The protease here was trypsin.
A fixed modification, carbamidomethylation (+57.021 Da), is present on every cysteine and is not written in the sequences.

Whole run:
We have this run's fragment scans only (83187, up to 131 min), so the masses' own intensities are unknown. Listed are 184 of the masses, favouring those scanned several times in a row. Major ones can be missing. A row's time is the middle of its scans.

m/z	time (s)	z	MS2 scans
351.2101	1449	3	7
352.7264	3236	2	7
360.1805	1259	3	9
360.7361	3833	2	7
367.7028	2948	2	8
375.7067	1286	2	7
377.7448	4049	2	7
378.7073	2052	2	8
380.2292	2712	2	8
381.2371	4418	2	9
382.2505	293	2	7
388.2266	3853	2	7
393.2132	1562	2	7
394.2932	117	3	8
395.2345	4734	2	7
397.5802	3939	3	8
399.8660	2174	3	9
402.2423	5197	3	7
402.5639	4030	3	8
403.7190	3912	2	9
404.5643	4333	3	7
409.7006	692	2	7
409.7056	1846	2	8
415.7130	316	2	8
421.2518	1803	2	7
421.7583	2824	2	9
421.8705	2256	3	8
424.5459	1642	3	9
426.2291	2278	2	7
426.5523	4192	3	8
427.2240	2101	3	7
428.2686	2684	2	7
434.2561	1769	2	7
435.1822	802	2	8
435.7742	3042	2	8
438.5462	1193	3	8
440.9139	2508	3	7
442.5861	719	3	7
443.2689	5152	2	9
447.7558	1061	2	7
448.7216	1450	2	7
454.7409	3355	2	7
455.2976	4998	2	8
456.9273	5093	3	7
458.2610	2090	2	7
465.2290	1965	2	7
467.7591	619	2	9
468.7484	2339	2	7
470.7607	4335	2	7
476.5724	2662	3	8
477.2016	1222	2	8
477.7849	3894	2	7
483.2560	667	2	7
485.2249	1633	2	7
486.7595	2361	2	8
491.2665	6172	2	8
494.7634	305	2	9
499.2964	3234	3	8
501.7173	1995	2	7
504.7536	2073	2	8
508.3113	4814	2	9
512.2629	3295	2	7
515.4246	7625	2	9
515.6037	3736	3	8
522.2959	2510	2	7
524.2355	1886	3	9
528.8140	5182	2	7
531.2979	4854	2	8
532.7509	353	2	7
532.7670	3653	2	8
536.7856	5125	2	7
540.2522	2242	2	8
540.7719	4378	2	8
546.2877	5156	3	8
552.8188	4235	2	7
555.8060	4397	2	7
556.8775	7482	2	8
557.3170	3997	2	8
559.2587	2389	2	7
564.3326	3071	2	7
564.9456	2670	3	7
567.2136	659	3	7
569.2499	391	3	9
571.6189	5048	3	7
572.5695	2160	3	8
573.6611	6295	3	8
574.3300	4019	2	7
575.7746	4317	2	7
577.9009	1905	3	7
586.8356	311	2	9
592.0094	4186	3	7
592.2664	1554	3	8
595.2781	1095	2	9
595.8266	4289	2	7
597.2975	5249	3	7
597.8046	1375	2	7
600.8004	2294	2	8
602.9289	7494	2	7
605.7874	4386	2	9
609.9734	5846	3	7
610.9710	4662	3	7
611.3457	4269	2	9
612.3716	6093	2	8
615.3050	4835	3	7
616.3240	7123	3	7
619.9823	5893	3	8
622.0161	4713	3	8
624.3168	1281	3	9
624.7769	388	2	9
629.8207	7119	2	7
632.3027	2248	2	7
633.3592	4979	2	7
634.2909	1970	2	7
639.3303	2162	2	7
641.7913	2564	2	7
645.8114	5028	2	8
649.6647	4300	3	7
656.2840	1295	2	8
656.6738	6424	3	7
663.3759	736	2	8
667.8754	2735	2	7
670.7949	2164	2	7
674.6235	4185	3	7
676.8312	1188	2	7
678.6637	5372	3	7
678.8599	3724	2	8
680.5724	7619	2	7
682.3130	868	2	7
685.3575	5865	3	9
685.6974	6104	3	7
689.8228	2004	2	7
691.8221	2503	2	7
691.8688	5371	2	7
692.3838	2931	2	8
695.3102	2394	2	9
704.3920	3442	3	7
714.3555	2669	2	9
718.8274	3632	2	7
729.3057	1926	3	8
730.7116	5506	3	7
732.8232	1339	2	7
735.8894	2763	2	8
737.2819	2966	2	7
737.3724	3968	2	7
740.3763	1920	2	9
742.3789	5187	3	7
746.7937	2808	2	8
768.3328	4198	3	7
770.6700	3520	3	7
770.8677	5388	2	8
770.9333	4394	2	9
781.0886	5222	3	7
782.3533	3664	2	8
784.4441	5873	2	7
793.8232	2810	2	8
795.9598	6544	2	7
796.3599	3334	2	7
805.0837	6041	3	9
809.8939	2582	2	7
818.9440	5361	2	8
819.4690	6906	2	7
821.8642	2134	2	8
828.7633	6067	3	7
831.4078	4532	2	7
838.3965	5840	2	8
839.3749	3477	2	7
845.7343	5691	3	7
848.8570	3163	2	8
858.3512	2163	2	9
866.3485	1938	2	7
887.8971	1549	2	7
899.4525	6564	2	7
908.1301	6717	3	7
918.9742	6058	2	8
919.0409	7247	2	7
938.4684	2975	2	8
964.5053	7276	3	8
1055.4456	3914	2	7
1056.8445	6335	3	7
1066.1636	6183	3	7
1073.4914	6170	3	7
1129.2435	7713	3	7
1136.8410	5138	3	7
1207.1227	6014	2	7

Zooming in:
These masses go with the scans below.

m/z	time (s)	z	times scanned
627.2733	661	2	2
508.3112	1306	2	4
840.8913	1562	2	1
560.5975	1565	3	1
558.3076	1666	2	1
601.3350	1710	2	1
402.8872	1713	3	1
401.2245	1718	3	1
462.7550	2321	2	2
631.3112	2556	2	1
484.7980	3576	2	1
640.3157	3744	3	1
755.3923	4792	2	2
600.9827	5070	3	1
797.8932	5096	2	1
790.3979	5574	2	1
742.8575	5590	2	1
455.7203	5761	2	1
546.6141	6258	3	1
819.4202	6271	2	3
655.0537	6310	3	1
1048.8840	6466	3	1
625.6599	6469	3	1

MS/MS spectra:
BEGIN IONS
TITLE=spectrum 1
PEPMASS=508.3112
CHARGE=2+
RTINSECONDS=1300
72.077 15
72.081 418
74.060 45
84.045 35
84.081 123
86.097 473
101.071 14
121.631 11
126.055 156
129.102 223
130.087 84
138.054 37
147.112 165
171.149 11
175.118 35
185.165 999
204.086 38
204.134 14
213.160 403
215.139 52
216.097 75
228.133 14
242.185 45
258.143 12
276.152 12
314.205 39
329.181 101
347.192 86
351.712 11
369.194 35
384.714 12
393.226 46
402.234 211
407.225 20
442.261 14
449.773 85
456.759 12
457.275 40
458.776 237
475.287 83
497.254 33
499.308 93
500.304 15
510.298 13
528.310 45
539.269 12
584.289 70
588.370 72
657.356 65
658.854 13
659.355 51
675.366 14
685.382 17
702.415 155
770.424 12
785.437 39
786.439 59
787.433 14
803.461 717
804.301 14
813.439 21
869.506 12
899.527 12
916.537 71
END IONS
Proposed peptide: VLTNLKAEK (0.99)
Annotated peaks:
147.112: y1 +K
276.152: y2 +E
347.192: y3 +A
475.287: y4 +K
588.370: y5 +L
702.415: y6 +N
351.712: y6(2+)
803.461: y7 +T
402.234: y7(2+)
916.537: y8 +L
458.776: y8(2+)
213.160: b2 +VL
314.205: b3 +T
869.506: b8
129.102: y1-H2O
130.087: y1-NH3
258.143: y2-H2O
329.181: y3-H2O
457.275: y4-H2O
685.382: y6-NH3
786.439: y7-NH3
393.226: y7-H2O(2+)
449.773: y8-H2O(2+)
185.165: a2
499.308: p-H2O(2+)
215.139: int. LT
216.097: int. TN
228.133: int. NL
242.185: int. LK
72.081: immonium V
74.060: immonium T
84.045: immonium E-H2O
84.081: immonium K-NH3
86.097: immonium L/I

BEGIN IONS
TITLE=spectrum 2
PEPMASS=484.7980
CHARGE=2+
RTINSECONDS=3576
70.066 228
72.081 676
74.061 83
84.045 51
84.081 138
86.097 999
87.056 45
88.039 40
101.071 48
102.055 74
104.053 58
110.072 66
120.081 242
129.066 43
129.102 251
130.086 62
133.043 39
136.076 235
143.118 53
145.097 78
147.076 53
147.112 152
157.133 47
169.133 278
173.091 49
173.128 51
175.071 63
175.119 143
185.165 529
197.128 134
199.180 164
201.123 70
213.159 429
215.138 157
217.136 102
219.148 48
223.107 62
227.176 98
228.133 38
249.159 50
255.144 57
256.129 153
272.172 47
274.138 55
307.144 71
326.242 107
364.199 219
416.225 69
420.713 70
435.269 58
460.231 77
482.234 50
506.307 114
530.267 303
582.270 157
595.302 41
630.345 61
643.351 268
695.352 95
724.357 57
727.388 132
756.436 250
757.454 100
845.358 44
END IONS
Proposed peptide: VLLLNGSPR (0.99)
Annotated peaks:
175.119: y1 +R
272.172: y2 +P
416.225: y4 +GS
530.267: y5 +N
643.351: y6 +L
756.436: y7 +L
213.159: b2 +VL
326.242: b3 +L
255.144: y2-NH3
185.165: a2
199.180: int. LL-CO
227.176: int. LL
228.133: int. LN
70.066: immonium P
72.081: immonium V
86.097: immonium L/I
87.056: immonium N

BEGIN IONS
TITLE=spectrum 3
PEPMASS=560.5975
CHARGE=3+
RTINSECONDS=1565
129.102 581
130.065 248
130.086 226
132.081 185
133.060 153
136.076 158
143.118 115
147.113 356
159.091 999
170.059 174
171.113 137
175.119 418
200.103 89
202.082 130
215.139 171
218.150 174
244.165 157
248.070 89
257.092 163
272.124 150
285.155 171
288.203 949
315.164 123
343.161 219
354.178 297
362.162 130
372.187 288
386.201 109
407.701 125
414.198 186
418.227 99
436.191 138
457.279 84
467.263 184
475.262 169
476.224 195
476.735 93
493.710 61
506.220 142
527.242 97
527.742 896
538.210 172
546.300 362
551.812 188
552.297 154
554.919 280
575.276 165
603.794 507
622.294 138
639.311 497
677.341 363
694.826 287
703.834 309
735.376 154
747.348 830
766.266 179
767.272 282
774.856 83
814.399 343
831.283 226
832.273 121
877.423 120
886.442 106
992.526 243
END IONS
Proposed peptide: WSEAGPTHHMAAATGR (0.99)
Annotated peaks:
175.119: y1 +R
475.262: y5
546.300: y6 +A
677.341: y7 +M
814.399: y8 +H
407.701: y8(2+)
603.794: y12(2+)
639.311: y13(2+) +A
703.834: y14(2+) +E
747.348: y15(2+) +S
694.826: y14-H2O(2+)
554.919: p-NH3(3+)
315.164: int. AAAT
159.091: immonium W

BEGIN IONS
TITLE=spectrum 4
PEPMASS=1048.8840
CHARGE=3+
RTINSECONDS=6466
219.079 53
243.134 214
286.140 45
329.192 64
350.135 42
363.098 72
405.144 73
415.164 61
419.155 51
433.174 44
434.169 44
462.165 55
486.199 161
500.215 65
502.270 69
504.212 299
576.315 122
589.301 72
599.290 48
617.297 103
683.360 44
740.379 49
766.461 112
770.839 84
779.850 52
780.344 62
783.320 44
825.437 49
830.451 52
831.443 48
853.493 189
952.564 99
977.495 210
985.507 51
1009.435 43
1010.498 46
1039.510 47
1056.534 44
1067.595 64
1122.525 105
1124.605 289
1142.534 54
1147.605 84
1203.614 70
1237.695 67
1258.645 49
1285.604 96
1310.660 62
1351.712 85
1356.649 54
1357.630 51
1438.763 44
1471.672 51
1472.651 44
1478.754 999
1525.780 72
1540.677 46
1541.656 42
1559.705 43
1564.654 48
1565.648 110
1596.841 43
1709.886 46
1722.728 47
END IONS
Proposed peptide: NKGYLPGQGPFVAAFASSNLGDVSPNILGPR isolated at M+1 (0.90)
Annotated peaks:
329.192: y3 +GPR
766.461: y7
853.493: y8 +S
952.564: y9 +V
1067.595: y10 +D
1124.605: y11 +G
1237.695: y12 +L
1351.712: y13 +N
1438.763: y14 +S
1525.780: y15 +S
1596.841: y16 +A
576.315: b5
1258.645: b12
286.140: int. LGD

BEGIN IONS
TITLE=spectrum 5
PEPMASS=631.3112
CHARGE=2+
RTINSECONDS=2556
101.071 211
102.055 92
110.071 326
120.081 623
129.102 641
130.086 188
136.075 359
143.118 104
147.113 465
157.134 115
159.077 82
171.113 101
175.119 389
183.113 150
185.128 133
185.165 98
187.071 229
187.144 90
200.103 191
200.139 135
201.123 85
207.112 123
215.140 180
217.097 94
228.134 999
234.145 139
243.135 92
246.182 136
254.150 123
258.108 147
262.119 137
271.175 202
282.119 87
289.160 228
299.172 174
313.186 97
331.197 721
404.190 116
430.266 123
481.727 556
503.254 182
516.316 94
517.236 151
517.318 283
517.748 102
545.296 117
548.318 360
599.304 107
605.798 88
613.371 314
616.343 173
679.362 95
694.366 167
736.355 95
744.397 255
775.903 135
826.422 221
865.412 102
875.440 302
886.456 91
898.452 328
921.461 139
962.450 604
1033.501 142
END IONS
Proposed peptide: FNNNNIDVPSK (0.95)
Annotated peaks:
147.113: y1 +K
234.145: y2 +S
331.197: y3 +P
430.266: y4 +V
545.296: y5 +D
886.456: y8 +NNI
262.119: b2 +FN
129.102: y1-H2O
130.086: y1-NH3
313.186: y3-H2O
120.081: immonium F
Looks chimeric with: AGVAPEM[Oxidation]VDEVK [z=2] - b3 228.134, y2 246.182, b4 299.172, y6 736.355, y8 962.450

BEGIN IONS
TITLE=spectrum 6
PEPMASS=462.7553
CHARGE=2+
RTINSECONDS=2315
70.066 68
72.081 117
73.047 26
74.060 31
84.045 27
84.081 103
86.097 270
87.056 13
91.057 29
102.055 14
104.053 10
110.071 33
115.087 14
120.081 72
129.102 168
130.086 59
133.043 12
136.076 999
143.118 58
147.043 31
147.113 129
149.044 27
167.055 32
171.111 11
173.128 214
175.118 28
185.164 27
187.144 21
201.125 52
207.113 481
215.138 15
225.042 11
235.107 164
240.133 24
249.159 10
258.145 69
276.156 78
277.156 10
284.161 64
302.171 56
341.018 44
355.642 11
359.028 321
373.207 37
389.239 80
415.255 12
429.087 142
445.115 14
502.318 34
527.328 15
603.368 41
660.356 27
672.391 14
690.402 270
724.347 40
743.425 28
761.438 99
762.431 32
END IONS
Proposed peptide: YASTLIEK (0.99)
Annotated peaks:
147.113: y1 +K
276.156: y2 +E
389.239: y3 +I
502.318: y4 +L
603.368: y5 +T
690.402: y6 +S
761.438: y7 +A
235.107: b2 +YA
129.102: y1-H2O
130.086: y1-NH3
258.145: y2-H2O
672.391: y6-H2O
743.425: y7-H2O
207.113: a2
187.144: int. TL-CO
215.138: int. TL
284.161: int. STL-H2O
302.171: int. STL
373.207: int. ASTL
415.255: int. STLI
74.060: immonium T
84.045: immonium E-H2O
84.081: immonium K-NH3
86.097: immonium L/I
102.055: immonium E
136.076: immonium Y

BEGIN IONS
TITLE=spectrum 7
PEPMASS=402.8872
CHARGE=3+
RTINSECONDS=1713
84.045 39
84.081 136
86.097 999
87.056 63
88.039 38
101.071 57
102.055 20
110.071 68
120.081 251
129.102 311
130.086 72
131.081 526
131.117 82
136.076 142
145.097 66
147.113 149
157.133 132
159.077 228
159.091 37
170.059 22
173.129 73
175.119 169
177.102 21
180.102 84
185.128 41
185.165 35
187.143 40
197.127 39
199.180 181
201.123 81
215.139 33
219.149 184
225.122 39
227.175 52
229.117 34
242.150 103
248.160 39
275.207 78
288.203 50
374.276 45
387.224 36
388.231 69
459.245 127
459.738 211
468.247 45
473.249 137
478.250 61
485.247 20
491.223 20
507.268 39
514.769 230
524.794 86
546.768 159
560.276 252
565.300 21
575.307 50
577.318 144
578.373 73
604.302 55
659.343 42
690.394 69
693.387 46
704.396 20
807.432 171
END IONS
Proposed peptide: SALQNDGFVKK (0.99)
Annotated peaks:
147.113: y1 +K
275.207: y2 +K
374.276: y3 +V
578.373: y5 +GF
693.387: y6 +D
807.432: y7 +N
468.247: y8(2+) +Q
524.794: y9(2+) +L
159.077: b2 +SA
129.102: y1-H2O
130.086: y1-NH3
459.245: y8-H2O(2+)
459.738: y8-NH3(2+)
131.081: a2
157.133: int. AL-CO
185.128: int. AL
242.150: int. LQ
84.045: immonium Q-NH3
84.081: immonium K-NH3
86.097: immonium L/I
87.056: immonium N
88.039: immonium D
101.071: immonium Q
120.081: immonium F

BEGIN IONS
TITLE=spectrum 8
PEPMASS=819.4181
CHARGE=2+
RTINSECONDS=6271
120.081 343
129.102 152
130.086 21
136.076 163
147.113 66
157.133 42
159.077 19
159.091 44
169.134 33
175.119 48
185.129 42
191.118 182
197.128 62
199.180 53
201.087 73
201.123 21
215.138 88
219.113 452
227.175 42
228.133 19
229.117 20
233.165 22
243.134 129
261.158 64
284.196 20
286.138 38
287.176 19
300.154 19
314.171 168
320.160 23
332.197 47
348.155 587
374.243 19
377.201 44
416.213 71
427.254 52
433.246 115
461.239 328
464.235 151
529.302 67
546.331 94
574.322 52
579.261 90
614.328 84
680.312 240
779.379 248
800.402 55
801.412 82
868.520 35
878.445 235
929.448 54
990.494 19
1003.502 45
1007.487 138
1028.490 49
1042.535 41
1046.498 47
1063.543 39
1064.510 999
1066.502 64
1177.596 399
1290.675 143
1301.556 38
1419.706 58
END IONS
Proposed peptide: FAELLGEVVTDSTEK (0.99)
Annotated peaks:
147.113: y1 +K
377.201: y3 +TE
464.235: y4 +S
579.261: y5 +D
680.312: y6 +T
779.379: y7 +V
878.445: y8 +V
1007.487: y9 +E
1064.510: y10 +G
1177.596: y11 +L
1290.675: y12 +L
219.113: b2 +FA
348.155: b3 +E
461.239: b4 +L
574.322: b5 +L
129.102: y1-H2O
130.086: y1-NH3
1046.498: y10-H2O
191.118: a2
320.160: a3
433.246: a4
546.331: a5
199.180: int. LL-CO
201.087: int. AE
201.123: int. VT
215.138: int. EL-CO
227.175: int. LL
229.117: int. EV
243.134: int. EL
284.196: int. LLG
286.138: int. GEV
300.154: int. LGE
314.171: int. AEL
427.254: int. AELL
120.081: immonium F

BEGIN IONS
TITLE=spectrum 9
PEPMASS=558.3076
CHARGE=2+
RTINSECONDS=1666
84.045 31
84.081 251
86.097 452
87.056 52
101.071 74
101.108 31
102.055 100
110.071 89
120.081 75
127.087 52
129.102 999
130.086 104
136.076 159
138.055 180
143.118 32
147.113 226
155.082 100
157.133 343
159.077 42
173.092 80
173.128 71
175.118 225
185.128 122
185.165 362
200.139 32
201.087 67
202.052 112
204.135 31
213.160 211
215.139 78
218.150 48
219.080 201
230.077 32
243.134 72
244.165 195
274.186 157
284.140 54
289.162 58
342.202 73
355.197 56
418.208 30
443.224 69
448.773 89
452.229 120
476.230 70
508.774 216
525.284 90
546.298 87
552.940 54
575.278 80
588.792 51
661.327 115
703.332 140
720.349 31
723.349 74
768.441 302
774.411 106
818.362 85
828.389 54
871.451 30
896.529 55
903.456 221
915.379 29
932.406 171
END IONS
Proposed peptide: VIELDKENR (0.50); or VLELDKENR (0.50)
I/L variants: identical fragment masses.
Annotated peaks (first sequence):
175.118: y1 +R
289.162: y2 +N
418.208: y3 +E
546.298: y4 +K
661.327: y5 +D
774.411: y6 +L
903.456: y7 +E
452.229: y7(2+)
508.774: y8(2+) +I
213.160: b2 +VI
342.202: b3 +E
443.224: y7-H2O(2+)
185.165: a2
84.045: immonium E-H2O
84.081: immonium K-NH3
86.097: immonium L/I
87.056: immonium N
101.108: immonium K
102.055: immonium E

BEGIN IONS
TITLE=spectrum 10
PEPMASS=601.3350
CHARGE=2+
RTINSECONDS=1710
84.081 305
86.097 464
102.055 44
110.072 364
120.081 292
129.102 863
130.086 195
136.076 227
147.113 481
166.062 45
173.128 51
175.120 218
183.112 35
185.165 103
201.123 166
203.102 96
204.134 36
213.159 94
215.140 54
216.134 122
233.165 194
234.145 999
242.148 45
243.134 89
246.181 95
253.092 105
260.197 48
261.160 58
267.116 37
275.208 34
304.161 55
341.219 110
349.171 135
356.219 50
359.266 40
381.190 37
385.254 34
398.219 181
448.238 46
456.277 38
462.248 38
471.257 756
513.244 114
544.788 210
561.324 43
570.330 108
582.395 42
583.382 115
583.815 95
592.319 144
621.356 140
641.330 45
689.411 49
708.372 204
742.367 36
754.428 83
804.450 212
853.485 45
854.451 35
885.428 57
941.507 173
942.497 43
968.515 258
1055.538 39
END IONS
Proposed peptide: LFHDKIVDSK (0.99)
Annotated peaks:
147.113: y1 +K
234.145: y2 +S
349.171: y3 +D
448.238: y4 +V
561.324: y5 +I
689.411: y6 +K
804.450: y7 +D
941.507: y8 +H
471.257: y8(2+)
544.788: y9(2+) +F
261.160: b2 +LF
398.219: b3 +H
513.244: b4 +D
641.330: b5 +K
754.428: b6 +I
853.485: b7 +V
968.515: b8 +D
1055.538: b9 +S
129.102: y1-H2O
130.086: y1-NH3
216.134: y2-H2O
462.248: y8-H2O(2+)
233.165: a2
592.319: p-H2O(2+)
185.165: int. IV-CO
213.159: int. IV
253.092: int. HD
381.190: int. HDK
84.081: immonium K-NH3
86.097: immonium L/I
110.072: immonium H
120.081: immonium F

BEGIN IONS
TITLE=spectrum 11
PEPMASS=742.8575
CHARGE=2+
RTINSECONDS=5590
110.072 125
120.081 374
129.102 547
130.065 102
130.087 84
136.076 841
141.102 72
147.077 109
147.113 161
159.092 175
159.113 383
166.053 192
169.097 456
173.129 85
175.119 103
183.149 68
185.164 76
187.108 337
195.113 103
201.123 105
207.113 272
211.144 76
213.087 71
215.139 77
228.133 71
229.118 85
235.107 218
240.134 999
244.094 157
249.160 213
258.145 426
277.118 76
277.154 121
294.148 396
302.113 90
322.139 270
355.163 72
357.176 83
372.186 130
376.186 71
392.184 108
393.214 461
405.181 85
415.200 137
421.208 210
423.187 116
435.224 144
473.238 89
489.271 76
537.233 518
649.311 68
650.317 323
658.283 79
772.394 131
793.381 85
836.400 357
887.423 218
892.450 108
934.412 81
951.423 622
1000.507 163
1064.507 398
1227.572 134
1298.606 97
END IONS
Proposed peptide: VSAYIDWINEKM[Oxidation] (0.99)
Annotated peaks:
166.053: y1 +M[Oxidation]
294.148: y2 +K
423.187: y3 +E
537.233: y4 +N
650.317: y5 +I
836.400: y6 +W
951.423: y7 +D
1064.507: y8 +I
1227.572: y9 +Y
1298.606: y10 +A
187.108: b2 +VS
258.145: b3 +A
421.208: b4 +Y
277.118: y2-NH3
405.181: y3-H2O
473.238: y4-CH4SO
772.394: y6-CH4SO
887.423: y7-CH4SO
1000.507: y8-CH4SO
169.097: b2-H2O
240.134: b3-H2O
159.113: a2
393.214: a4
201.123: int. ID-CO
207.113: int. AY-CO
228.133: int. IN
229.118: int. ID
235.107: int. AY
244.094: int. NE
249.160: int. YI-CO
277.154: int. YI
302.113: int. DW
322.139: int. SAY
357.176: int. INE
372.186: int. NEK
392.184: int. YID
415.200: int. IDW
435.224: int. SAYI
136.076: immonium Y
159.092: immonium W

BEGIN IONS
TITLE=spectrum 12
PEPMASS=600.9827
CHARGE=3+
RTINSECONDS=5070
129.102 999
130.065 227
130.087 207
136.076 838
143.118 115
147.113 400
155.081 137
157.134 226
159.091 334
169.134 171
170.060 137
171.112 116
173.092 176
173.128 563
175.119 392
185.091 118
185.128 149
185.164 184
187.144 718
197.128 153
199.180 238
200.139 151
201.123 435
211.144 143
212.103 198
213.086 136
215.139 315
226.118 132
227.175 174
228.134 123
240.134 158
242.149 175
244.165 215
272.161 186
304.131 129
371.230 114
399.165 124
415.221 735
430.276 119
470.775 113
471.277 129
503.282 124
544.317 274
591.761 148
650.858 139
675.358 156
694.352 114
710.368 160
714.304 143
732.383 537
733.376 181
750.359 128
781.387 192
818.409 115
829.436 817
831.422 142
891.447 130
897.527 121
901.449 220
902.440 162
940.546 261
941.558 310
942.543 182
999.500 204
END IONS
Proposed peptide: TIGVLTSGGDAPGMNAAIR (0.99)
Annotated peaks:
175.119: y1 +R
430.276: y4 +AAI
544.317: y5 +N
675.358: y6 +M
732.383: y7 +G
829.436: y8 +P
415.221: y8(2+)
215.139: b2 +TI
272.161: b3 +G
371.230: b4 +V
197.128: b2-H2O
187.144: a2
244.165: a3
226.118: int. APG

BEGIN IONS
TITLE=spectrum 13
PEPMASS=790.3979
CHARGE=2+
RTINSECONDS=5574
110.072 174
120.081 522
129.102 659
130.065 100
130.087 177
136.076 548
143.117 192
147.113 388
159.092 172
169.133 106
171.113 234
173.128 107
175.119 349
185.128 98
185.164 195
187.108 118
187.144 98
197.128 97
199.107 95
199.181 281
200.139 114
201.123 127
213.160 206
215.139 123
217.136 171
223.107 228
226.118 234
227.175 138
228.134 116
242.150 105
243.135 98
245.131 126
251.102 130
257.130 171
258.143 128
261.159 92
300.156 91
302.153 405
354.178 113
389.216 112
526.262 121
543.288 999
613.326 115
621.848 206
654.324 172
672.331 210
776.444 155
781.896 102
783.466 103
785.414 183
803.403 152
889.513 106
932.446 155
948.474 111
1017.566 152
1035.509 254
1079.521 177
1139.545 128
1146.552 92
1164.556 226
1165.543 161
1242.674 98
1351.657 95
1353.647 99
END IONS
Proposed peptide: GLMIESYIEPGNQK isolated at M+1 (0.99)
Annotated peaks:
147.113: y1 +K
389.216: y3 +NQ
543.288: y5 +PG
672.331: y6 +E
785.414: y7 +I
948.474: y8 +Y
1035.509: y9 +S
1164.556: y10 +E
171.113: b2 +GL
302.153: b3 +M
129.102: y1-H2O
130.087: y1-NH3
258.143: y2-NH3
654.324: y6-H2O
143.117: a2
136.076: immonium Y

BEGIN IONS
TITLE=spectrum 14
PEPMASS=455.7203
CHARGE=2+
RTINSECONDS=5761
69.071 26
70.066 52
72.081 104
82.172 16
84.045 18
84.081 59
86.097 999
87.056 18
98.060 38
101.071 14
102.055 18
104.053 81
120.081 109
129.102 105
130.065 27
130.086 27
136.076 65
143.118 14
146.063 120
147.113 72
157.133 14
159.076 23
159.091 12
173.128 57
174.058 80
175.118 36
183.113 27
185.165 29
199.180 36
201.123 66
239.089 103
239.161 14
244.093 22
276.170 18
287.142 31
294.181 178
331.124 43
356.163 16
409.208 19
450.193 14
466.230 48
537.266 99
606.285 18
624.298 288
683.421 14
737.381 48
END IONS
Proposed peptide: [Acetyl]-MISAGDFK (0.99)
Annotated peaks:
147.113: y1 +K
294.181: y2 +F
409.208: y3 +D
466.230: y4 +G
537.266: y5 +A
624.298: y6 +S
737.381: y7 +I
174.058: b1 +[Acetyl]-M
287.142: b2 +I
129.102: y1-H2O
130.086: y1-NH3
276.170: y2-H2O
606.285: y6-H2O
356.163: b3-H2O
146.063: a1
159.076: int. SA
173.128: int. IS-CO
183.113: int. IS-H2O
201.123: int. IS
244.093: int. AGD
331.124: int. SAGD
84.081: immonium K-NH3
86.097: immonium L/I
104.053: immonium M
120.081: immonium F

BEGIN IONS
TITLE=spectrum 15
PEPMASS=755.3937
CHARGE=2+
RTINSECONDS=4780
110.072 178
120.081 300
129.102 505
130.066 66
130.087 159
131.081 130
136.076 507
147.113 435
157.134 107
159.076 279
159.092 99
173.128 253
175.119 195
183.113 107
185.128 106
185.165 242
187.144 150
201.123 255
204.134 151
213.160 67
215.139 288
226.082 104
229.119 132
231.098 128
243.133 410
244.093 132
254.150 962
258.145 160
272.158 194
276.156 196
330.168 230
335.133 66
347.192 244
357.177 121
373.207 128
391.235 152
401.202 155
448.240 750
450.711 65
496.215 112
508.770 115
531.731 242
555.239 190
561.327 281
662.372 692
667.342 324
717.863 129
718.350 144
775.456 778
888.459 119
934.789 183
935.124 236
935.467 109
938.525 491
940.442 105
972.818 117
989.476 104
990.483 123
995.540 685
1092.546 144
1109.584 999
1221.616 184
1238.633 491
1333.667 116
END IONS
Proposed peptide: ASLENGYLTITAEK (0.99)
Annotated peaks:
147.113: y1 +K
276.156: y2 +E
347.192: y3 +A
448.240: y4 +T
561.327: y5 +I
662.372: y6 +T
775.456: y7 +L
938.525: y8 +Y
995.540: y9 +G
1109.584: y10 +N
1238.633: y11 +E
159.076: b2 +AS
272.158: b3 +L
401.202: b4 +E
129.102: y1-H2O
130.087: y1-NH3
258.145: y2-H2O
330.168: y3-NH3
254.150: b3-H2O
555.239: b6-NH3
131.081: a2
373.207: a4
173.128: int. SL-CO
183.113: int. SL-H2O
187.144: int. LT-CO
201.123: int. SL
215.139: int. LT
226.082: int. EN-H2O
243.133: int. LE
244.093: int. EN
335.133: int. NGY
357.177: int. LEN
136.076: immonium Y

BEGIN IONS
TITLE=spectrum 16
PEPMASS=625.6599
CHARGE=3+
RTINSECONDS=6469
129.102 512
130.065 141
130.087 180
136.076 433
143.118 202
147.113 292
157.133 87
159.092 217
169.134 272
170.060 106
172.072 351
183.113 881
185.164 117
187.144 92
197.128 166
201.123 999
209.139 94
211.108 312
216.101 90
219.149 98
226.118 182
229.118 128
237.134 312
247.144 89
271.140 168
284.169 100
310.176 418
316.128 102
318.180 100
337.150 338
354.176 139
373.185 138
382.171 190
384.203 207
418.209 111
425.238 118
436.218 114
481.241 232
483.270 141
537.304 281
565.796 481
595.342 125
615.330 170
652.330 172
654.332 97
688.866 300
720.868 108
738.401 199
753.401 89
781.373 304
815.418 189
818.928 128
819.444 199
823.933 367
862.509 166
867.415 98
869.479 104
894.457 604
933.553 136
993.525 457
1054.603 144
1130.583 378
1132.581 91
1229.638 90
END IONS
Proposed peptide: EVGNVFVHVLEDAGVYK (0.99)
Annotated peaks:
147.113: y1 +K
310.176: y2 +Y
537.304: y5 +AGV
652.330: y6 +D
781.373: y7 +E
894.457: y8 +L
993.525: y9 +V
1130.583: y10 +H
565.796: y10(2+)
615.330: y11(2+) +V
688.866: y12(2+) +F
738.401: y13(2+) +V
823.933: y15(2+) +GN
229.118: b2 +EV
129.102: y1-H2O
130.087: y1-NH3
815.418: y15-NH3(2+)
211.108: b2-H2O
382.171: b4-H2O
481.241: b5-H2O
201.123: a2
172.072: int. GN
209.139: int. VH-CO
219.149: int. VF-CO
237.134: int. VH
247.144: int. VF
271.140: int. VGN
384.203: int. FVH
418.209: int. GNVF
483.270: int. VFVH
136.076: immonium Y

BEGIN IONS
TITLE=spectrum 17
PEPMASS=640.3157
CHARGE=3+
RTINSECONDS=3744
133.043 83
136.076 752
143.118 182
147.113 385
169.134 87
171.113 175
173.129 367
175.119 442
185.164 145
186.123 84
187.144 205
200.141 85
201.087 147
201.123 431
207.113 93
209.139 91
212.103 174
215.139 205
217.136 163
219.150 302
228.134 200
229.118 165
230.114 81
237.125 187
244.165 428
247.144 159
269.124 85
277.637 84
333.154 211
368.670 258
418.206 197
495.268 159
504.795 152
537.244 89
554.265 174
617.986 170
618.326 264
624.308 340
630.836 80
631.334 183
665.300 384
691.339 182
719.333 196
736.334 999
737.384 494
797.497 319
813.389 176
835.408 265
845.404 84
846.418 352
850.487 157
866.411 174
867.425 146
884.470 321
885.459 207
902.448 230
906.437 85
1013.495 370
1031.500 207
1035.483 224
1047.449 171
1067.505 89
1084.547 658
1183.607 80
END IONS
Proposed peptide: HVENGQAVAEFLENHPK (0.99)
Annotated peaks:
147.113: y1 +K
244.165: y2 +P
495.268: y4 +NH
624.308: y5 +E
737.384: y6 +L
884.470: y7 +F
1013.495: y8 +E
1084.547: y9 +A
1183.607: y10 +V
537.244: b5
269.124: b5(2+)
665.300: b6 +Q
333.154: b6(2+)
736.334: b7 +A
368.670: b7(2+)
835.408: b8 +V
418.206: b8(2+)
906.437: b9 +A
1035.483: b10 +E
867.425: y7-NH3
1067.505: y9-NH3
209.139: a2
143.118: int. AV-CO
171.113: int. AV
201.087: int. AE
201.123: int. VE-CO
229.118: int. VE

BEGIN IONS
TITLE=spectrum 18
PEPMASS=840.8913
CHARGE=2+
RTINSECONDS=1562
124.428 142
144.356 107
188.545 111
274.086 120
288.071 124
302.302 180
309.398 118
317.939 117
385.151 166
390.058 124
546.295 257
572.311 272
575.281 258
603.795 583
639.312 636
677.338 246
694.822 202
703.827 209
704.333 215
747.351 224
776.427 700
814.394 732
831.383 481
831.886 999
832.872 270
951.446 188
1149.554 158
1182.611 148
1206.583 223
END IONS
Proposed peptide: WSEAGPTHHMAAATGR isolated at M+1 (0.99)
Annotated peaks:
546.295: y6
677.338: y7 +M
814.394: y8 +H
951.446: y9 +H
1149.554: y11 +PT
575.281: y11(2+)
1206.583: y12 +G
603.795: y12(2+)
639.312: y13(2+) +A
703.827: y14(2+) +E
747.351: y15(2+) +S
694.822: y14-H2O(2+)
385.151: b3-H2O
831.383: p-H2O(2+)
831.886: p-NH3(2+)
704.333: y14(2+) 13C

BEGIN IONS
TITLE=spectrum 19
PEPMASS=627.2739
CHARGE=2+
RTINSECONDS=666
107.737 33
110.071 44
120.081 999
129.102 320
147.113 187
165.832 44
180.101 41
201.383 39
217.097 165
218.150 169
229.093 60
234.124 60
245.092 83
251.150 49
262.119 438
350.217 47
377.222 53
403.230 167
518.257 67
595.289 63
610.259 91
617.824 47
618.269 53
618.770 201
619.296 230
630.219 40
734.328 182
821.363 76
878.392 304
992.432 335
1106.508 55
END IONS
Proposed peptide: FNNGSDTDGQAK (0.99)
Annotated peaks:
147.113: y1 +K
218.150: y2 +A
403.230: y4 +GQ
518.257: y5 +D
619.296: y6 +T
734.328: y7 +D
821.363: y8 +S
878.392: y9 +G
992.432: y10 +N
262.119: b2 +FN
129.102: y1-H2O
245.092: b2-NH3
234.124: a2
618.269: p-H2O(2+)
618.770: p-NH3(2+)
229.093: int. NN
120.081: immonium F

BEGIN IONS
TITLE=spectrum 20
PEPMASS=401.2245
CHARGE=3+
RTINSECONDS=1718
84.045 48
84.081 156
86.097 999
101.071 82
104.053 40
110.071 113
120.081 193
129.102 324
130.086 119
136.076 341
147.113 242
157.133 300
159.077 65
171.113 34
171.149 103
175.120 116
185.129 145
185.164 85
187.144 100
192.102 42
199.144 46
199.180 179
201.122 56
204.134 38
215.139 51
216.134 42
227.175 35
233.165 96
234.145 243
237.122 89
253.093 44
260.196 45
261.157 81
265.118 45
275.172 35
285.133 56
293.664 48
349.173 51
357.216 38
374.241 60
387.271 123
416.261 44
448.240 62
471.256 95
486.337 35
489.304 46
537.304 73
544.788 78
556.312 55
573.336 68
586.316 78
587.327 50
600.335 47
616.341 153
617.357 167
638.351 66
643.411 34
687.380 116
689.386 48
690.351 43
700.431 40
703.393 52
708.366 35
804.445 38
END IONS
The same neutral mass as scan 10, in a different charge state and at about the same time. Shared peaks include that scan's b2, y1, y2, y3, y4, y7, y8(2+) and y9(2+).
Proposed peptide: LFHDKIVDSK (0.99)
Annotated peaks:
147.113: y1 +K
234.145: y2 +S
349.173: y3 +D
448.240: y4 +V
804.445: y7 +DKI
471.256: y8(2+) +H
544.788: y9(2+) +F
261.157: b2 +LF
129.102: y1-H2O
130.086: y1-NH3
216.134: y2-H2O
233.165: a2
357.216: int. DKI
84.081: immonium K-NH3
86.097: immonium L/I
110.071: immonium H
120.081: immonium F

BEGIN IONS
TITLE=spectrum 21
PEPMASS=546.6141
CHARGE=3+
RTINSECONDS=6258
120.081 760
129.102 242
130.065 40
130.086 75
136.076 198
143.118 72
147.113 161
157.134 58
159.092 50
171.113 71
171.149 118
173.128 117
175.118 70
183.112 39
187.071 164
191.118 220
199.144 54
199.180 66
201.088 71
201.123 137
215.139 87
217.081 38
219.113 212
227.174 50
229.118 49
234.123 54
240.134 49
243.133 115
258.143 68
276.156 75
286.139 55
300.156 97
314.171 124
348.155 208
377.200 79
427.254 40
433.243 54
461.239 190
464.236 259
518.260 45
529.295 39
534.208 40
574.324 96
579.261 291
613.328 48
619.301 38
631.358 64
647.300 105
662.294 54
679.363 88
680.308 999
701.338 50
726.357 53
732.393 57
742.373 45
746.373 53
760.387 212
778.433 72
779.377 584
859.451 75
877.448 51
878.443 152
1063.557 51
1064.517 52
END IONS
The same neutral mass as scan 8, at another charge and at about the same time. Shared peaks include that scan's y1, y3, y4, y5, y6, y7, y8 and y10.
Proposed peptide: FAELLGEVVTDSTEK (0.99)
Annotated peaks:
147.113: y1 +K
276.156: y2 +E
377.200: y3 +T
464.236: y4 +S
579.261: y5 +D
680.308: y6 +T
779.377: y7 +V
878.443: y8 +V
1064.517: y10 +GE
219.113: b2 +FA
348.155: b3 +E
461.239: b4 +L
574.324: b5 +L
760.387: b7 +GE
859.451: b8 +V
129.102: y1-H2O
130.086: y1-NH3
258.143: y2-H2O
662.294: y6-H2O
613.328: b6-H2O
742.373: b7-H2O
191.118: a2
433.243: a4
732.393: a7
143.118: int. LG-CO
171.113: int. LG
171.149: int. VV-CO
173.128: int. VT-CO
183.112: int. VT-H2O
187.071: int. GE
199.144: int. VV
199.180: int. LL-CO
201.088: int. AE
201.123: int. VT
215.139: int. EL-CO
217.081: int. TD
227.174: int. LL
229.118: int. EV
243.133: int. EL
286.139: int. GEV
300.156: int. LGE
314.171: int. AEL
427.254: int. AELL
120.081: immonium F

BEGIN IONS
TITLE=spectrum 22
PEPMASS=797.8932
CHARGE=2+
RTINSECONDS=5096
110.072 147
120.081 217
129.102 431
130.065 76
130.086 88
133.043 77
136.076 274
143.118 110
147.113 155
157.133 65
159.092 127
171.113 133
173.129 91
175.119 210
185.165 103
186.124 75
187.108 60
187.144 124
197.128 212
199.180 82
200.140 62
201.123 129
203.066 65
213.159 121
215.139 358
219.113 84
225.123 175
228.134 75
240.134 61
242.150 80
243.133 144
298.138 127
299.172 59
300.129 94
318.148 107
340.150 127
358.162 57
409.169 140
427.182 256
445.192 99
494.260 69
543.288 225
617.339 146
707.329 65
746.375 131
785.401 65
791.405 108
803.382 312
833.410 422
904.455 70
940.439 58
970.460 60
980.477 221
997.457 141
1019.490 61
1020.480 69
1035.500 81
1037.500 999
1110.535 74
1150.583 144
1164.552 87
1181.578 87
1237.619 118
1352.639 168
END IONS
Proposed peptide: GLM[Oxidation]IESYIEPGNQK (0.90)
Annotated peaks:
147.113: y1 +K
543.288: y5
1164.552: y10
171.113: b2 +GL
318.148: b3 +M[Oxidation]
129.102: y1-H2O
130.086: y1-NH3
746.375: b7-CH4SO
143.118: a2
136.076: immonium Y

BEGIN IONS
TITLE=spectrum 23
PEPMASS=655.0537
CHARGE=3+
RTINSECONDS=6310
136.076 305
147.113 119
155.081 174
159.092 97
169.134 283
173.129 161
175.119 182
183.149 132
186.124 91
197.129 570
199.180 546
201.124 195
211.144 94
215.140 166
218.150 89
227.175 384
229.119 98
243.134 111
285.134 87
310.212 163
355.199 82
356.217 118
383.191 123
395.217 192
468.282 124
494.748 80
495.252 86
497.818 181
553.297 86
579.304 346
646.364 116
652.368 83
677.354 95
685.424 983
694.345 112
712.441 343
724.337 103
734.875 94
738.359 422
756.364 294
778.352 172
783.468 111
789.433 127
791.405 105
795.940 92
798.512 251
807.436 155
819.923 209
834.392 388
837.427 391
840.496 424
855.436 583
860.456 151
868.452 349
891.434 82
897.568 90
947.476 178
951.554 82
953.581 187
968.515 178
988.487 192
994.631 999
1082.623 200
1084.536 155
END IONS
Proposed peptide: FHEAGITVIPVIPSVALAK isolated at M+1 (0.99)
Annotated peaks:
147.113: y1 +K
218.150: y2 +A
685.424: y7
798.512: y8 +I
897.568: y9 +V
994.631: y10 +P
497.818: y10(2+)
285.134: b2 +FH
756.364: b7
855.436: b8 +V
968.515: b9 +I
201.124: y2-NH3
738.359: b7-H2O
837.427: b8-H2O
310.212: int. VIP
355.199: int. PSVA
468.282: int. PSVAL

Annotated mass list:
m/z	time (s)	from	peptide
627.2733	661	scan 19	FNNGSDTDGQAK
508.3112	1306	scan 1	VLTNLKAEK
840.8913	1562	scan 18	WSEAGPTHHMAAATGR isolated at M+1
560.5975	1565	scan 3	WSEAGPTHHMAAATGR
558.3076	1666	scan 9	VIELDKENR (I or L uncertain)
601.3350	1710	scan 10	LFHDKIVDSK
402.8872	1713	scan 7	SALQNDGFVKK
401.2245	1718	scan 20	LFHDKIVDSK
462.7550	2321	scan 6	YASTLIEK
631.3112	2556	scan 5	FNNNNIDVPSK
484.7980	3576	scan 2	VLLLNGSPR
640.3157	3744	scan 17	HVENGQAVAEFLENHPK
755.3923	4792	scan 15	ASLENGYLTITAEK
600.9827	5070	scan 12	TIGVLTSGGDAPGMNAAIR
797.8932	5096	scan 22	GLM[Oxidation]IESYIEPGNQK
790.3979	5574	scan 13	GLMIESYIEPGNQK isolated at M+1
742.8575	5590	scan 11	VSAYIDWINEKM[Oxidation]
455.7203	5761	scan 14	[Acetyl]-MISAGDFK
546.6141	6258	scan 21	FAELLGEVVTDSTEK
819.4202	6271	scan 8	FAELLGEVVTDSTEK
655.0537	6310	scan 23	FHEAGITVIPVIPSVALAK isolated at M+1
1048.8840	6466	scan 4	NKGYLPGQGPFVAAFASSNLGDVSPNILGPR isolated at M+1
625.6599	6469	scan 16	EVGNVFVHVLEDAGVYK